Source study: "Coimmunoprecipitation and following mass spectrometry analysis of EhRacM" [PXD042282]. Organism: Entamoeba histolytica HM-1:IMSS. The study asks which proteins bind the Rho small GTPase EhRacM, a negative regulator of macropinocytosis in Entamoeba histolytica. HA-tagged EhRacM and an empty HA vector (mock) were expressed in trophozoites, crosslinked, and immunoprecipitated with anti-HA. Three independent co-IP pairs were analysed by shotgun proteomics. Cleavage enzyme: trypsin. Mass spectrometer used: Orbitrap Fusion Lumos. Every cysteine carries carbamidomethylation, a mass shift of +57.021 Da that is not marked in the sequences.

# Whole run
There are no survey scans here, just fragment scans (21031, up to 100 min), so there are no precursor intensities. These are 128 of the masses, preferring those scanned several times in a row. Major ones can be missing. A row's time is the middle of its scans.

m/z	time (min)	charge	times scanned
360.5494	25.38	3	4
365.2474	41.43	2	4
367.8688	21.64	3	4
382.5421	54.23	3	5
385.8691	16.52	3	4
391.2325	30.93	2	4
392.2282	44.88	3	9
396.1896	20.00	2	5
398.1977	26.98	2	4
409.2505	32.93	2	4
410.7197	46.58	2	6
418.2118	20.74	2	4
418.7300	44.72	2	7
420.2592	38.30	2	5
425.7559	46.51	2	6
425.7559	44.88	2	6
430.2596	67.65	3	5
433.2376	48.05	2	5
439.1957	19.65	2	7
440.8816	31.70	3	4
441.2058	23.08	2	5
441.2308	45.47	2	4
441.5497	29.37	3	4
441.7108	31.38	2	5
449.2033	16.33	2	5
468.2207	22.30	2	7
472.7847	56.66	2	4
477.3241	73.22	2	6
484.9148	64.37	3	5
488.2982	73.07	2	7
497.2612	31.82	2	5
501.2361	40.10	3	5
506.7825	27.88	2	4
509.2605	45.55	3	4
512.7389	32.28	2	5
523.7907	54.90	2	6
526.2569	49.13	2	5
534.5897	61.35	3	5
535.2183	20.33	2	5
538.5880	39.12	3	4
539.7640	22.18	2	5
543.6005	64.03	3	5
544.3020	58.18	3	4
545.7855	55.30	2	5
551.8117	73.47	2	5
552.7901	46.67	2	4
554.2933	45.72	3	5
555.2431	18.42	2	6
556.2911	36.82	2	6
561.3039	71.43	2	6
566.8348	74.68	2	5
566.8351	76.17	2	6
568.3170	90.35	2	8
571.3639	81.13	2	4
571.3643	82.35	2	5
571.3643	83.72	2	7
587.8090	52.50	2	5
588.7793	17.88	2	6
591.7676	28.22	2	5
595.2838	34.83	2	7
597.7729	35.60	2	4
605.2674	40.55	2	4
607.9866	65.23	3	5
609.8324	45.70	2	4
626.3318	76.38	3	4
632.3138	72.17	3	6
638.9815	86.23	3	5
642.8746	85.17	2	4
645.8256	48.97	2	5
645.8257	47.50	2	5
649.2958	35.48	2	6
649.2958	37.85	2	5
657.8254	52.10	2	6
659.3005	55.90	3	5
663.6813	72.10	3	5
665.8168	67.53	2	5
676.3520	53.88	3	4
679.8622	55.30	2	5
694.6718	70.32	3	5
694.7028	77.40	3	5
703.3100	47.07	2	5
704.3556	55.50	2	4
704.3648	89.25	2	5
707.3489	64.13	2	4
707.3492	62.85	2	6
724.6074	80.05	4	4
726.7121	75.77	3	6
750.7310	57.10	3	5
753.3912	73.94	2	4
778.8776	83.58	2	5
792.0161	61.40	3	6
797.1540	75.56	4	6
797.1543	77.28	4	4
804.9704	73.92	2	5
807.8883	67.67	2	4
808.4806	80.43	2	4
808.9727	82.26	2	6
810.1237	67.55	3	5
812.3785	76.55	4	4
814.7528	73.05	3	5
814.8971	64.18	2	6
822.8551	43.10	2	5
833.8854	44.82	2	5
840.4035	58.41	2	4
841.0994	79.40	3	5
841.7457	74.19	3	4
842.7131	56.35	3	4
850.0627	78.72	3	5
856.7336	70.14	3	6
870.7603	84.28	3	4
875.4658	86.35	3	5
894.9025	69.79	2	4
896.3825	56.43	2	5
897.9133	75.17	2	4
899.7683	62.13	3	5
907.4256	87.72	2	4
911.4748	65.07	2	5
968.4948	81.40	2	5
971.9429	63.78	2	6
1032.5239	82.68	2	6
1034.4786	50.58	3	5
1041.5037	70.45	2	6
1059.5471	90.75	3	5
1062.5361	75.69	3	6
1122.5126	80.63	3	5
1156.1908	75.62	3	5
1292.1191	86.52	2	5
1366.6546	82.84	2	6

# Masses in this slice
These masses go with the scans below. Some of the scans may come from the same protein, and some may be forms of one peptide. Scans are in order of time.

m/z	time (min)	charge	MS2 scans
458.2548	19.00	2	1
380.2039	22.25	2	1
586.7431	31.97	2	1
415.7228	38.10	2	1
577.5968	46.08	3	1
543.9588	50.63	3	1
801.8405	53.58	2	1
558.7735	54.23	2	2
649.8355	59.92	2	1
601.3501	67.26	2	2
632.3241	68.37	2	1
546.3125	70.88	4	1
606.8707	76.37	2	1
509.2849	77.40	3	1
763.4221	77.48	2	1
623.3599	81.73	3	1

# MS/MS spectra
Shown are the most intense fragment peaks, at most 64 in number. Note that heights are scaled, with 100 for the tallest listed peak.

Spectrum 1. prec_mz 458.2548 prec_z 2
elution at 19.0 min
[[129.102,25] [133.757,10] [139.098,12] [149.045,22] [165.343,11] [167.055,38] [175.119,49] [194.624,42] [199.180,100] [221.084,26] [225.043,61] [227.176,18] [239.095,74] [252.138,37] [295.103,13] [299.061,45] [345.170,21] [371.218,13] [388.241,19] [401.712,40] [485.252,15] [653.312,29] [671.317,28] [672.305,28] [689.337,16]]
Peak assignments: 175.119 (y1), 199.180 (a2), 227.176 (b2), 252.138 (y4^2+), 345.170 (y6^2+), 371.218 (y3-NH3), 388.241 (y3), 401.712 (y7^2+), 671.317 (y6-H2O), 672.305 (y6-NH3), 689.337 (y6)
Proposed sequence: IIADDGRR (confidence 0.98)
From: phosphatidylinositol 3-kinase (EHI_095130, C4M4S6)

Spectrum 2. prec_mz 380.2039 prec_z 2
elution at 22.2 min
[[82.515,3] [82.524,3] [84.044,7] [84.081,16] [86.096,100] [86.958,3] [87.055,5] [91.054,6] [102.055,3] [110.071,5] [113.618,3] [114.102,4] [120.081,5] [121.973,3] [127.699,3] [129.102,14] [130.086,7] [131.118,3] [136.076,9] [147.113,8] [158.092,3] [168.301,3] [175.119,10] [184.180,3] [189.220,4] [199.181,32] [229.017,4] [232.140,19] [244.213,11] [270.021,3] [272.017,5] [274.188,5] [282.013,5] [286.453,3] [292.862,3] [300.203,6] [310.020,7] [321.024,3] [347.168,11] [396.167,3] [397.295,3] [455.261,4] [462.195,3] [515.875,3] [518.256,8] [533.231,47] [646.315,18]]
Compared with scan 1, the neutral mass is about 156.10 Da lighter. The peaks in common include scan 1's y1. Shifted by that mass: that scan's y3 to 232.140 (y2 here), y6 to 533.231 (y5 here).
Peak assignments: 86.096 (immonium L/I), 158.092 (y1-NH3), 175.119 (y1), 199.181 (a2), 232.140 (y2), 347.168 (y3), 462.195 (y4), 533.231 (y5), 646.315 (y6)
Proposed sequence: IIADDGR (confidence 0.98)
From: phosphatidylinositol 3-kinase (EHI_095130, C4M4S6)

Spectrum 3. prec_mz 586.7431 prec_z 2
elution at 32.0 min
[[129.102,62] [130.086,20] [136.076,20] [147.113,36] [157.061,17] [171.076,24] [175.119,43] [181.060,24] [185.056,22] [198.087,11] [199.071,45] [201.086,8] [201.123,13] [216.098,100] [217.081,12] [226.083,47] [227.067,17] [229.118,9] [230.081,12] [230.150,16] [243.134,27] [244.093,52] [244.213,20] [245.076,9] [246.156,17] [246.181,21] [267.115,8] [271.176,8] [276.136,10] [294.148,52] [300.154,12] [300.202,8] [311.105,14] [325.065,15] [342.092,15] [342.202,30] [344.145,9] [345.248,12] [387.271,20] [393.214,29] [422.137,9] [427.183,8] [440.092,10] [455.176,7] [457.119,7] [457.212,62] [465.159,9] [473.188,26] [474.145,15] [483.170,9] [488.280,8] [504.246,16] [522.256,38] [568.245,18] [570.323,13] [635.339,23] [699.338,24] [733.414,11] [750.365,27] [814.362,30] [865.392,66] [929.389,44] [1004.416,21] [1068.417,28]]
Peak assignments: 129.102 (y1-H2O), 130.086 (y1-NH3), 136.076 (immonium Y), 147.113 (y1), 216.098 (a2), 226.083 (b2-H2O), 227.067 (b2-NH3), 230.150 (y2-CH4SO), 244.093 (b2), 276.136 (y2-H2O), 294.148 (y2), 342.092 (b3-NH3), 344.145 (internal-DDI), 393.214 (y3-CH4SO), 457.119 (b4-NH3), 457.212 (y3), 473.188 (internal-EDDI), 474.145 (b4), 522.256 (y4-CH4SO), 568.245 (y4-H2O), 635.339 (y5-CH4SO), 699.338 (y5), 750.365 (y6-CH4SO), 814.362 (y6), 865.392 (y7-CH4SO), 929.389 (y7)
Proposed sequence: NEDDIEYM[Oxidation]K (confidence 0.99)
From: phosphatidylinositol 3-kinase (EHI_095130, C4M4S6)

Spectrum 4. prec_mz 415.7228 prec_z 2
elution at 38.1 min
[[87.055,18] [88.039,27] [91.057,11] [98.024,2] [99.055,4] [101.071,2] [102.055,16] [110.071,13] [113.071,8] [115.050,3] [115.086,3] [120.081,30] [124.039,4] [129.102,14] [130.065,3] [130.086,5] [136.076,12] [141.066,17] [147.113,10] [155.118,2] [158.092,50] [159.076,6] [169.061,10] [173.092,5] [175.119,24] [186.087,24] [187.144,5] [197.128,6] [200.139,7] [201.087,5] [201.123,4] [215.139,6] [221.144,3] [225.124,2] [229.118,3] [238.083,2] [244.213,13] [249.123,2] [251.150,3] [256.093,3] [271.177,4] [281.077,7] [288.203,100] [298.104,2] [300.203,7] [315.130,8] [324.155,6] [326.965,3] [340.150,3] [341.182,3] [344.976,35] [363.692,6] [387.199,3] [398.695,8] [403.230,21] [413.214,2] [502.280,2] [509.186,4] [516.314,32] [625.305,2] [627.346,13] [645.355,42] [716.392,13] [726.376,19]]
Peak assignments: 87.055 (a1), 88.039 (immonium D), 102.055 (immonium E), 158.092 (a2), 169.061 (b2-NH3), 173.092 (internal-AE-CO), 175.119 (y1), 186.087 (b2), 201.087 (internal-AE), 201.123 (internal-LD-CO), 229.118 (internal-LD), 271.177 (y2-NH3), 288.203 (y2), 298.104 (b3-NH3), 315.130 (b3), 403.230 (y3), 516.314 (y4), 627.346 (y5-H2O), 645.355 (y5), 716.392 (y6)
Proposed sequence: NAELDIR (confidence 0.99)
From: phosphatidylinositol 3-kinase (EHI_095130, C4M4S6)

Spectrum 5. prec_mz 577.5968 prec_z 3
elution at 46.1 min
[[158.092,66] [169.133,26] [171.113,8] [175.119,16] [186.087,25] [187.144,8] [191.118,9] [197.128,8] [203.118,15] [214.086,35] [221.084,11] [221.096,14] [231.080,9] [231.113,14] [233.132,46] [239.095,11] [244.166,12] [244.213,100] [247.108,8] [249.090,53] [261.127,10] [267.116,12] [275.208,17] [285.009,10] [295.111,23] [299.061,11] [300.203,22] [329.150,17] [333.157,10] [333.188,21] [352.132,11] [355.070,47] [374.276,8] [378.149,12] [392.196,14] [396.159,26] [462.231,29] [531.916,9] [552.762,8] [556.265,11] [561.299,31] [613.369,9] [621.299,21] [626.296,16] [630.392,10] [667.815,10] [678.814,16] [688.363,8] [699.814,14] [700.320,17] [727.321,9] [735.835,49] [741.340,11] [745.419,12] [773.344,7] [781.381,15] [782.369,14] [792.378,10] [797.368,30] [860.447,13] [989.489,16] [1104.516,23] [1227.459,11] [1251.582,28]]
Peak assignments: 158.092 (a2), 186.087 (b2), 275.208 (y2), 333.157 (b3), 374.276 (y3), 552.762 (y9^2+), 556.265 (parent-CH4SO^3+), 613.369 (y5-NH3), 626.296 (y10^2+), 630.392 (y5), 667.815 (y11-CH4SO^2+), 699.814 (y11^2+), 700.320 (y11^2+ isotope), 745.419 (y6), 773.344 (y12^2+), 860.447 (y7), 989.489 (y8), 1104.516 (y9), 1251.582 (y10)
Proposed sequence: NAFM[Oxidation]FDEDDQQVKK (confidence 0.99)
From: phosphatidylinositol 3-kinase (EHI_095130, C4M4S6)

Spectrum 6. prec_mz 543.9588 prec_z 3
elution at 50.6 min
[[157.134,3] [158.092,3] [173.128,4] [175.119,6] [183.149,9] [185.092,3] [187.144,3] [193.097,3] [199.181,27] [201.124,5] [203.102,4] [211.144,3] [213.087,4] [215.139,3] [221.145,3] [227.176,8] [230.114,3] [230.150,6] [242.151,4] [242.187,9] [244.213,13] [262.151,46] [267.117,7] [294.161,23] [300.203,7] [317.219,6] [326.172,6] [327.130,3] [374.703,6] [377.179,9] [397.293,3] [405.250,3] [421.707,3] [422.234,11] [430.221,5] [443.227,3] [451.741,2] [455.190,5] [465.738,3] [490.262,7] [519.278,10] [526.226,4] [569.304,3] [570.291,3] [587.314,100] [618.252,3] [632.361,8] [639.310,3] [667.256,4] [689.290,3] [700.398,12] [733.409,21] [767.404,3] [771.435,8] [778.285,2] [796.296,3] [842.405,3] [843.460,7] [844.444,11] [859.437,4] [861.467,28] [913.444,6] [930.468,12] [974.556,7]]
Peak assignments: 158.092 (y1-NH3), 175.119 (y1), 183.149 (internal-LP-CO), 185.092 (internal-PD-CO), 211.144 (internal-LP), 213.087 (internal-PD), 242.187 (b2), 262.151 (y2), 294.161 (y5^2+), 326.172 (internal-PID), 327.130 (internal-PDN), 377.179 (y3), 405.250 (b3), 421.707 (b7-NH3^2+), 430.221 (b7^2+), 455.190 (internal-PDNQ), 465.738 (b8^2+), 490.262 (y4), 526.226 (internal-PDNQA), 569.304 (y5-H2O), 570.291 (y5-NH3), 587.314 (y5), 639.310 (internal-PDNQAL), 700.398 (y6), 771.435 (y7), 842.405 (b7-NH3), 859.437 (b7), 913.444 (b8-NH3), 930.468 (b8)
Proposed sequence: LKYPDNQALPIDSR (confidence 0.99)
From: phosphatidylinositol 3-kinase (EHI_095130, C4M4S6)
Further peaks fit a co-eluting peptide: ILQTISDGIK (2+, m/z 544.32): 227.176 (b2), 317.219 (y3), 519.278 (y5), 632.361 (y6), 733.409 (y7), 861.467 (y8), 974.556 (y9)

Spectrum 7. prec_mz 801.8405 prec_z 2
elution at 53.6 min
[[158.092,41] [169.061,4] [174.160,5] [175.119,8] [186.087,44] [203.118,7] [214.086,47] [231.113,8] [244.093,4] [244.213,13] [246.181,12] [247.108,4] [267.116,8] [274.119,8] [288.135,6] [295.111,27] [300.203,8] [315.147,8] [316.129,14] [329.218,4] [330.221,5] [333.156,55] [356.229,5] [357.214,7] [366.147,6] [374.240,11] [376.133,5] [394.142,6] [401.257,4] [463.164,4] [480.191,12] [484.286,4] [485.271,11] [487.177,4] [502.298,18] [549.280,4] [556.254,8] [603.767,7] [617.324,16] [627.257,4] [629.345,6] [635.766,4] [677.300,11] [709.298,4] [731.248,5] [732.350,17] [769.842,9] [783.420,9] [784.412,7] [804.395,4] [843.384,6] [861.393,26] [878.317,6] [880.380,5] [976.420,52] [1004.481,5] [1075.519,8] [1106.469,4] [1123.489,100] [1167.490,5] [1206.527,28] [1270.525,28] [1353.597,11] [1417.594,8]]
Relative to scan 5, the neutral mass is about 128.10 Da lighter. The peaks in common include scan 5's b2 and b3. Shifted by that mass: scan 5's y3 to 246.181 (y2 here), y5 to 502.298 (y4 here), y6 to 617.324 (y5 here), y7 to 732.350 (y6 here), y8 to 861.393 (y7 here).
Peak assignments: 158.092 (a2), 169.061 (b2-NH3), 186.087 (b2), 244.093 (internal-DQ), 246.181 (y2), 267.116 (internal-FM[Oxidation]-CO), 295.111 (internal-FM[Oxidation]), 315.147 (b3-H2O), 316.129 (b3-NH3), 333.156 (b3), 356.229 (y3-H2O), 357.214 (y3-NH3), 366.147 (internal-AFM[Oxidation]), 374.240 (y3), 463.164 (b4-NH3), 480.191 (b4), 484.286 (y4-H2O), 485.271 (y4-NH3), 487.177 (internal-DDQQ), 502.298 (y4), 603.767 (y10-CH4SO^2+), 617.324 (y5), 627.257 (b5), 635.766 (y10^2+), 677.300 (y11-CH4SO^2+), 709.298 (y11^2+), 732.350 (y6), 769.842 (parent-CH4SO^2+), 843.384 (y7-H2O), 861.393 (y7), 976.420 (y8), 1106.469 (y9-NH3), 1123.489 (y9), 1206.527 (y10-CH4SO), 1270.525 (y10), 1353.597 (y11-CH4SO), 1417.594 (y11)
Proposed sequence: NAFM[Oxidation]FDEDDQQVK (confidence 0.99)
From: phosphatidylinositol 3-kinase (EHI_095130, C4M4S6)

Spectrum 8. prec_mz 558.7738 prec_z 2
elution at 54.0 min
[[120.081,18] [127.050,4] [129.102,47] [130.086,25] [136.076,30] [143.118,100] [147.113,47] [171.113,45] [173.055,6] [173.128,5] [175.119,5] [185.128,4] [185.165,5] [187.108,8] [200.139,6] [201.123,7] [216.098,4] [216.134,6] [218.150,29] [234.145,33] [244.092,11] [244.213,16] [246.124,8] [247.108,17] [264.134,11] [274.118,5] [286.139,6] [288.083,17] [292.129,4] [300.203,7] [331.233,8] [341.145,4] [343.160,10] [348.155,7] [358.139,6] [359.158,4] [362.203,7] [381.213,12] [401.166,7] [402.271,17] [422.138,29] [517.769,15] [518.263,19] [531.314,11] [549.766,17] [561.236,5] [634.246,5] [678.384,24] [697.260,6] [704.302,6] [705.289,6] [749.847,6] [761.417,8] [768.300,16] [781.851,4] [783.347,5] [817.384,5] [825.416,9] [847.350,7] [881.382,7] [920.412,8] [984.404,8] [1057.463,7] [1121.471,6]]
Peak assignments: 120.081 (immonium F), 129.102 (y1-H2O), 130.086 (y1-NH3), 136.076 (immonium Y), 147.113 (y1), 200.139 (y2-H2O), 201.123 (y2-NH3), 218.150 (y2), 264.134 (a2), 274.118 (b2-H2O), 292.129 (b2), 331.233 (y3), 348.155 (internal-FEA), 402.271 (y4), 422.138 (b3-NH3), 531.314 (y5), 549.766 (parent-H2O^2+), 678.384 (y6), 697.260 (b5-H2O), 761.417 (y7-CH4SO), 768.300 (b6-H2O), 825.416 (y7), 881.382 (b7-H2O)
Proposed sequence: QYM[Oxidation]FEALAK (confidence 0.99)
From: phosphatidylinositol 3-kinase (EHI_095130, C4M4S6)

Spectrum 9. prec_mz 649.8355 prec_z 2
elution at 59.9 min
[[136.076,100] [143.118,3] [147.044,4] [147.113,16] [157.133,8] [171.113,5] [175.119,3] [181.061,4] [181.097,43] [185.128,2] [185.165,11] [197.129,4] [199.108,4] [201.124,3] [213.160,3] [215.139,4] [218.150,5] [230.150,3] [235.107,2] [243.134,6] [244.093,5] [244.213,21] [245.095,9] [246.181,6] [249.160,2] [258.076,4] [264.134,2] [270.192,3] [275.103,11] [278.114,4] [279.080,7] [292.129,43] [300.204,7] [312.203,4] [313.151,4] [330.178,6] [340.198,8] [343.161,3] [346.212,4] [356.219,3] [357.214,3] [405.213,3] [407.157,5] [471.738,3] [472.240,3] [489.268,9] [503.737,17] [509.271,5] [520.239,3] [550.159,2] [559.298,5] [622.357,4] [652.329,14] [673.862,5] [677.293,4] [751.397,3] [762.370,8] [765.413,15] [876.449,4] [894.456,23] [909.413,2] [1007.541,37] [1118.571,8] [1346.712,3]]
Peak assignments: 136.076 (immonium Y), 147.113 (y1), 215.139 (internal-IE-CO), 243.134 (internal-IE), 244.093 (internal-NE), 246.181 (y2), 264.134 (a2), 275.103 (b2-NH3), 278.114 (internal-YN), 292.129 (b2), 343.161 (internal-NEV), 356.219 (internal-IEL), 357.214 (y3-H2O), 405.213 (b3), 407.157 (internal-YNE), 472.240 (y4-NH3), 489.268 (y4), 520.239 (internal-ELYN), 559.298 (y9-H2O^2+), 652.329 (y5), 765.413 (y6), 876.449 (y7-H2O), 894.456 (y7), 1007.541 (y8), 1118.571 (y9-NH3)
Proposed sequence: YQIELYNEVK (confidence 0.99)
From: phosphatidylinositol 3-kinase (EHI_095130, C4M4S6)

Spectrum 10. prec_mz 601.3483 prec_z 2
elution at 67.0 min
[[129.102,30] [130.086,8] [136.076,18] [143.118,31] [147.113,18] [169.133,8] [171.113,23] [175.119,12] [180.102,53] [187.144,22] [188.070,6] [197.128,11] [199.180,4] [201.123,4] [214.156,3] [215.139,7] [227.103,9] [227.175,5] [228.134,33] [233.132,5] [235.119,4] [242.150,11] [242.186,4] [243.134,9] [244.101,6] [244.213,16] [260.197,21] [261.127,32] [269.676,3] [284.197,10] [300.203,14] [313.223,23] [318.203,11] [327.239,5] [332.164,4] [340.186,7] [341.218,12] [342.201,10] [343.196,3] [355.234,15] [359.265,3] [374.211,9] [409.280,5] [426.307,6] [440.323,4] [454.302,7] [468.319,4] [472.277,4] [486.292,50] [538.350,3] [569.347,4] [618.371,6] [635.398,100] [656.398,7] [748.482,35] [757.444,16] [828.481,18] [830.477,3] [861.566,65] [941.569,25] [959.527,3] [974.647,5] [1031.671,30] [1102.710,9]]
Peak assignments: 129.102 (y1-H2O), 130.086 (y1-NH3), 147.113 (y1), 197.128 (b2-CH4SO), 233.132 (a2), 242.186 (y2-H2O), 260.197 (y2), 261.127 (b2), 332.164 (internal-M[Oxidation]LA), 340.186 (internal-IPE), 343.196 (internal-LATG), 374.211 (b3), 486.292 (y4), 569.347 (parent-CH4SO^2+), 656.398 (y6), 757.444 (y7), 828.481 (y8), 941.569 (y9)
Proposed sequence: LM[Oxidation]LATGIPELK (confidence 0.99)
From: phosphatidylinositol 3-kinase (EHI_095130, C4M4S6)
Further peaks fit a co-eluting peptide: VAGILLPHIIR (2+, m/z 601.39): 171.113 (b2), 175.119 (y1), 228.134 (b3), 341.218 (b4), 454.302 (b5), 538.350 (y4), 635.398 (y5), 748.482 (y6), 861.566 (y7), 974.647 (y8), 1031.671 (y9), 1102.710 (y10)

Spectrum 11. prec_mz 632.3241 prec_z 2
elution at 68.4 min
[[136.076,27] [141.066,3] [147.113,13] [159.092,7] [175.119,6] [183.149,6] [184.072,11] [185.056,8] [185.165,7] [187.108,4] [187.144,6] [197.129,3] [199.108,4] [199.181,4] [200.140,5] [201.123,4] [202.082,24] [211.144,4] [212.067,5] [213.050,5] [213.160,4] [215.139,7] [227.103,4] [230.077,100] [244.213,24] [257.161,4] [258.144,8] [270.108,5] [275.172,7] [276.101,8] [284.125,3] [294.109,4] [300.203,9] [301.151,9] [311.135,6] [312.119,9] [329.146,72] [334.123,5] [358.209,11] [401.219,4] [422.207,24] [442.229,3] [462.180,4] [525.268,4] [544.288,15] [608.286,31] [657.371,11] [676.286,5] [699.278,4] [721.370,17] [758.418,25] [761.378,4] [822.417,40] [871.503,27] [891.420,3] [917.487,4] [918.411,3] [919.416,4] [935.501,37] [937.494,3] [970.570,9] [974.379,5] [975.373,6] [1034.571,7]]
Peak assignments: 147.113 (y1), 159.092 (immonium W), 185.165 (internal-VL-CO), 187.144 (internal-LT-CO), 197.129 (internal-LT-H2O), 202.082 (a2), 212.067 (b2-H2O), 213.050 (b2-NH3), 213.160 (internal-VL), 215.139 (internal-LT), 230.077 (b2), 257.161 (y2-H2O), 258.144 (y2-NH3), 275.172 (y2), 276.101 (internal-M[Oxidation]Q), 301.151 (a3), 311.135 (b3-H2O), 312.119 (b3-NH3), 329.146 (b3), 334.123 (internal-WM[Oxidation]), 358.209 (y3-CH4SO), 401.219 (internal-TLW), 422.207 (y3), 442.229 (b4), 462.180 (internal-WM[Oxidation]Q), 525.268 (b5-H2O), 544.288 (y4-CH4SO), 608.286 (y4), 657.371 (y5-CH4SO), 721.370 (y5), 758.418 (y6-CH4SO), 822.417 (y6), 871.503 (y7-CH4SO), 917.487 (y7-H2O), 935.501 (y7), 970.570 (y8-CH4SO), 1034.571 (y8)
Proposed sequence: NDVLTLWM[Oxidation]QK (confidence 0.99)
From: phosphatidylinositol 3-kinase (EHI_095130, C4M4S6)

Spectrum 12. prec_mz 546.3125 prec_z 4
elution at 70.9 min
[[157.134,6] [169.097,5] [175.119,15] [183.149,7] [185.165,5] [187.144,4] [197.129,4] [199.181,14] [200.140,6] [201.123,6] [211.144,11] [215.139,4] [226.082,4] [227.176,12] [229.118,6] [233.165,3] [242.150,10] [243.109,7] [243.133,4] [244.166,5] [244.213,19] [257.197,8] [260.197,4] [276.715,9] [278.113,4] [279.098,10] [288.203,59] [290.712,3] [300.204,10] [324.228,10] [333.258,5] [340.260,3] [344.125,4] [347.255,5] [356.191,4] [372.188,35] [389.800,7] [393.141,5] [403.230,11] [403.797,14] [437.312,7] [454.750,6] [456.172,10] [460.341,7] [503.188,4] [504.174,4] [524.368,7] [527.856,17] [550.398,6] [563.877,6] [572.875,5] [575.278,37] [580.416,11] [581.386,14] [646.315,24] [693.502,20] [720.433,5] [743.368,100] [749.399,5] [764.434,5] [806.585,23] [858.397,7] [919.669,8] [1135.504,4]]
Peak assignments: 169.097 (internal-PA), 175.119 (y1), 183.149 (internal-PL-CO), 199.181 (internal-LL-CO), 201.123 (internal-DI-CO), 211.144 (internal-PL), 227.176 (internal-LL), 229.118 (internal-DI), 242.150 (internal-LQ), 243.109 (internal-QN), 257.197 (b2), 278.113 (internal-NY), 279.098 (internal-YD), 288.203 (y2), 290.712 (b5^2+), 324.228 (internal-PLL), 340.260 (internal-LLL), 347.255 (b6^2+), 356.191 (internal-LQN), 372.188 (y7^2+), 393.141 (internal-NYD), 403.230 (y3), 403.797 (b7^2+), 437.312 (internal-PLLL), 456.172 (internal-PAGDD), 460.341 (b8^2+), 524.368 (b9^2+), 550.398 (internal-PLLLI), 572.875 (b10-NH3^2+), 575.278 (y5), 580.416 (b5), 581.386 (b10^2+), 646.315 (y6), 693.502 (b6), 720.433 (b12^2+), 743.368 (y7), 806.585 (b7), 858.397 (y8), 919.669 (b8), 1135.504 (y10)
Proposed sequence: KKPLLLILQNYDPAGDDIR (confidence 0.99)
From: phosphatidylinositol 3-kinase (EHI_095130, C4M4S6)

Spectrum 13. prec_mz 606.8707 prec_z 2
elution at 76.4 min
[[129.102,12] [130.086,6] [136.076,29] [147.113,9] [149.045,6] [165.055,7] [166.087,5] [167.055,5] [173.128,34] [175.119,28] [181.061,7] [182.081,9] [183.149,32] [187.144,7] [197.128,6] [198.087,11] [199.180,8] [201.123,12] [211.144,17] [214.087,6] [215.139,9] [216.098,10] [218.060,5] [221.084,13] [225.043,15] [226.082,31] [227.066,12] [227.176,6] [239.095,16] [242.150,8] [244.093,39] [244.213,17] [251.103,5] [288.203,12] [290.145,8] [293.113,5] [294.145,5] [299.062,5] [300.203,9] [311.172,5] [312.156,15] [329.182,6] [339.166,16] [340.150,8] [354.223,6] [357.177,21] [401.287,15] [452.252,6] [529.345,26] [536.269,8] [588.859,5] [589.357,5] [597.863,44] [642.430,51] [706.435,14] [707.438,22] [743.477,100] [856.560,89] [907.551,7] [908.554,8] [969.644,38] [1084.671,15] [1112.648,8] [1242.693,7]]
Peak assignments: 175.119 (y1), 187.144 (internal-LT-CO), 197.128 (internal-LT-H2O), 199.180 (internal-IL-CO), 215.139 (internal-LT), 216.098 (a2), 226.082 (b2-H2O), 227.066 (b2-NH3), 227.176 (internal-IL), 242.150 (internal-LQ), 244.093 (b2), 288.203 (y2), 329.182 (a3), 339.166 (b3-H2O), 340.150 (b3-NH3), 357.177 (b3), 401.287 (y3), 452.252 (b4-H2O), 529.345 (y4), 597.863 (parent-H2O^2+), 642.430 (y5), 743.477 (y6), 856.560 (y7), 969.644 (y8), 1084.671 (y9)
Proposed sequence: QDILTLQILR (confidence 0.99)
From: phosphatidylinositol 3-kinase (EHI_095130, C4M4S6)

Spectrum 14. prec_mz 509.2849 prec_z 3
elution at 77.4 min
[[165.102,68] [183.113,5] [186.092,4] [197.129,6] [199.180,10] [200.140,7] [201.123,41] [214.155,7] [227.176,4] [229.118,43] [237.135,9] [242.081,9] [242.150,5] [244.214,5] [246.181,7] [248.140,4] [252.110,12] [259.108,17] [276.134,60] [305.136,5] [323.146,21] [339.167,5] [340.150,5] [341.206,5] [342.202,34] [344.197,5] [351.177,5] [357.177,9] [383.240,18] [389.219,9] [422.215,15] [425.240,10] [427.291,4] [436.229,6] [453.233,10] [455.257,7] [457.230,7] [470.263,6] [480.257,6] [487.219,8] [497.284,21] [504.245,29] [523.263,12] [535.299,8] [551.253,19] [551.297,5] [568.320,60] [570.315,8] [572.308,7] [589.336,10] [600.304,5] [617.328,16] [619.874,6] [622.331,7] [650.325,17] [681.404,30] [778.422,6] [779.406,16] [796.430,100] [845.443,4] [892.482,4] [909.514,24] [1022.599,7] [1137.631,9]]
Peak assignments: 199.180 (internal-LI-CO), 201.123 (internal-LD-CO), 214.155 (internal-QL-CO), 227.176 (internal-LI), 229.118 (internal-LD), 237.135 (internal-HV), 242.150 (internal-QL), 246.181 (y2), 248.140 (a2), 252.110 (internal-NH), 259.108 (b2-NH3), 276.134 (b2), 323.146 (internal-ANH), 341.206 (y6^2+), 342.202 (internal-LDL), 351.177 (internal-NHV), 357.177 (internal-QLD), 383.240 (y3), 389.219 (b3), 422.215 (internal-ANHV), 436.229 (internal-IANH), 455.257 (y8^2+), 457.230 (internal-DLID), 470.263 (internal-QLDL), 480.257 (y4-NH3), 487.219 (b4-NH3), 497.284 (y4), 504.245 (b4), 551.297 (y5-NH3), 568.320 (y5), 589.336 (a5), 600.304 (b5-NH3), 617.328 (b5), 681.404 (y6), 778.422 (y7-H2O), 779.406 (y7-NH3), 796.430 (y7), 845.443 (b7), 892.482 (y8-NH3), 909.514 (y8), 1022.599 (y9), 1137.631 (y10)
Proposed sequence: FQLDLIDIANHVK (confidence 0.99)
From: phosphatidylinositol 3-kinase (EHI_095130, C4M4S6)

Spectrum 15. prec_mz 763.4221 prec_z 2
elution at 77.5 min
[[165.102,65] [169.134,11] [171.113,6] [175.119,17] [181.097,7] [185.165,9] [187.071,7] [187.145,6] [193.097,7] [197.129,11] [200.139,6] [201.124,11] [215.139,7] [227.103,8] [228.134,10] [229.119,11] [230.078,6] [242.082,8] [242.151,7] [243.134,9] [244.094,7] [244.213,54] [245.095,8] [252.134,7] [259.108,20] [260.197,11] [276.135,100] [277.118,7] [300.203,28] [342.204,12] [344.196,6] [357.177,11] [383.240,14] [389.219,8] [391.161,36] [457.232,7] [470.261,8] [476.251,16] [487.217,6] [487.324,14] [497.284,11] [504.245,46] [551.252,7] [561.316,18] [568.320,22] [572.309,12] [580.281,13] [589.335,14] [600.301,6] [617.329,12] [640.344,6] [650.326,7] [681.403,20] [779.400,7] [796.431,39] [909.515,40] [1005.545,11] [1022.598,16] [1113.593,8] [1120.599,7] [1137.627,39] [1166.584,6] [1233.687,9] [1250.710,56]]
Same neutral mass as scan 14, in a different charge state and at about the same time. The peaks in common include scan 14's y3, y4, y5, y6, y7, y8, y9 and y10.
Peak assignments: 201.124 (internal-LD-CO), 229.119 (internal-LD), 242.151 (internal-QL), 259.108 (b2-NH3), 276.135 (b2), 342.204 (internal-LDL), 357.177 (internal-QLD), 383.240 (y3), 389.219 (b3), 457.232 (internal-DLID), 470.261 (internal-QLDL), 476.251 (a4), 487.217 (b4-NH3), 497.284 (y4), 504.245 (b4), 568.320 (y5), 589.335 (a5), 600.301 (b5-NH3), 617.329 (b5), 681.403 (y6), 779.400 (y7-NH3), 796.431 (y7), 909.515 (y8), 1022.598 (y9), 1120.599 (y10-NH3), 1137.627 (y10), 1233.687 (y11-NH3), 1250.710 (y11)
Proposed sequence: FQLDLIDIANHVK (confidence 0.99)
From: phosphatidylinositol 3-kinase (EHI_095130, C4M4S6)

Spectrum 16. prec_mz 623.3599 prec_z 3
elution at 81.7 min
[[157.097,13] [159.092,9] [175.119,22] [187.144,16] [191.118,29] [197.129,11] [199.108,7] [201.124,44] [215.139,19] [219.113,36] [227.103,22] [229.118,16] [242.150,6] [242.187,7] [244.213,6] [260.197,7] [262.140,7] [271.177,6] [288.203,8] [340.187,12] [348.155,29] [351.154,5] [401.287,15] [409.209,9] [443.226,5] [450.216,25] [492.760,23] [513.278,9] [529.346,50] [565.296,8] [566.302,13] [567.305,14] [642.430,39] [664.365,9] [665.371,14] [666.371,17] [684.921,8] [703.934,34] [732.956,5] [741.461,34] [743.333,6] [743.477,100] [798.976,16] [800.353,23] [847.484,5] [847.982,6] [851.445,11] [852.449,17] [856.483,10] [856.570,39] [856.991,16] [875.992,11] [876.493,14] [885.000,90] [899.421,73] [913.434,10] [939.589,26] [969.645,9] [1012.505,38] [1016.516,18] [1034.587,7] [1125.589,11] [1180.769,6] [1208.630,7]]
Against scan 13, the neutral mass is about 655.33 Da heavier. The peaks in common include that scan's y1, y2, y3, y4, y5, y6, y7 and y8. Shifted by that mass: that scan's b2 to 899.421 (b8 here), b3 to 1012.505 (b9 here).
Peak assignments: 157.097 (b2), 175.119 (y1), 187.144 (internal-LT-CO), 197.129 (internal-LT-H2O), 201.124 (internal-DL-CO), 215.139 (internal-LT), 229.118 (internal-DL), 242.150 (internal-LQ), 271.177 (y2-NH3), 288.203 (y2), 401.287 (y3), 450.216 (b8^2+), 513.278 (internal-DLRQ), 529.346 (y4), 642.430 (y5), 684.921 (y11^2+), 732.956 (y12-NH3^2+), 741.461 (y12^2+), 743.477 (y6), 798.976 (y13^2+), 847.484 (b15^2+), 847.982 (y14-NH3^2+), 856.483 (y14^2+), 856.570 (y7), 856.991 (y14^2+ isotope), 875.992 (y15-H2O^2+), 876.493 (y15-NH3^2+), 885.000 (y15^2+), 899.421 (b8), 969.645 (y8), 1012.505 (b9), 1125.589 (b10), 1208.630 (b11-H2O)
Proposed sequence: VGDDLRQDILTLQILR (confidence 0.99)
From: phosphatidylinositol 3-kinase (EHI_095130, C4M4S6)

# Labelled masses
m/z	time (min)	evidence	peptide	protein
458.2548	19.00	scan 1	IIADDGRR	phosphatidylinositol 3-kinase (C4M4S6)
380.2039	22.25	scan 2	IIADDGR	phosphatidylinositol 3-kinase (C4M4S6)
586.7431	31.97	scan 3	NEDDIEYM[Oxidation]K	phosphatidylinositol 3-kinase (C4M4S6)
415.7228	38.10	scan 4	NAELDIR	phosphatidylinositol 3-kinase (C4M4S6)
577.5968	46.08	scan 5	NAFM[Oxidation]FDEDDQQVKK	phosphatidylinositol 3-kinase (C4M4S6)
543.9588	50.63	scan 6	LKYPDNQALPIDSR	phosphatidylinositol 3-kinase (C4M4S6)
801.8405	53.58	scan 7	NAFM[Oxidation]FDEDDQQVK	phosphatidylinositol 3-kinase (C4M4S6)
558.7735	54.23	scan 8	QYM[Oxidation]FEALAK	phosphatidylinositol 3-kinase (C4M4S6)
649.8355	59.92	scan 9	YQIELYNEVK	phosphatidylinositol 3-kinase (C4M4S6)
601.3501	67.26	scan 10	LM[Oxidation]LATGIPELK	phosphatidylinositol 3-kinase (C4M4S6)
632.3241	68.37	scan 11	NDVLTLWM[Oxidation]QK	phosphatidylinositol 3-kinase (C4M4S6)
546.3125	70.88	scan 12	KKPLLLILQNYDPAGDDIR	phosphatidylinositol 3-kinase (C4M4S6)
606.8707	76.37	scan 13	QDILTLQILR	phosphatidylinositol 3-kinase (C4M4S6)
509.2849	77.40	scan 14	FQLDLIDIANHVK	phosphatidylinositol 3-kinase (C4M4S6)
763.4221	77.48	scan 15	FQLDLIDIANHVK	phosphatidylinositol 3-kinase (C4M4S6)
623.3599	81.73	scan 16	VGDDLRQDILTLQILR	phosphatidylinositol 3-kinase (C4M4S6)

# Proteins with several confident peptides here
- Scans 1, 2, 3, 4, 5, 6, 7, 8, 9, 10, 11, 12, 13, 14, 15 and 16: 15 peptides of phosphatidylinositol 3-kinase (EHI_095130, C4M4S6). These scans cover residues 766-788, 798-820, 838-856, 861-876, 884-890, 918-925, 931-940 and 1063-1096 of its 1124 residues.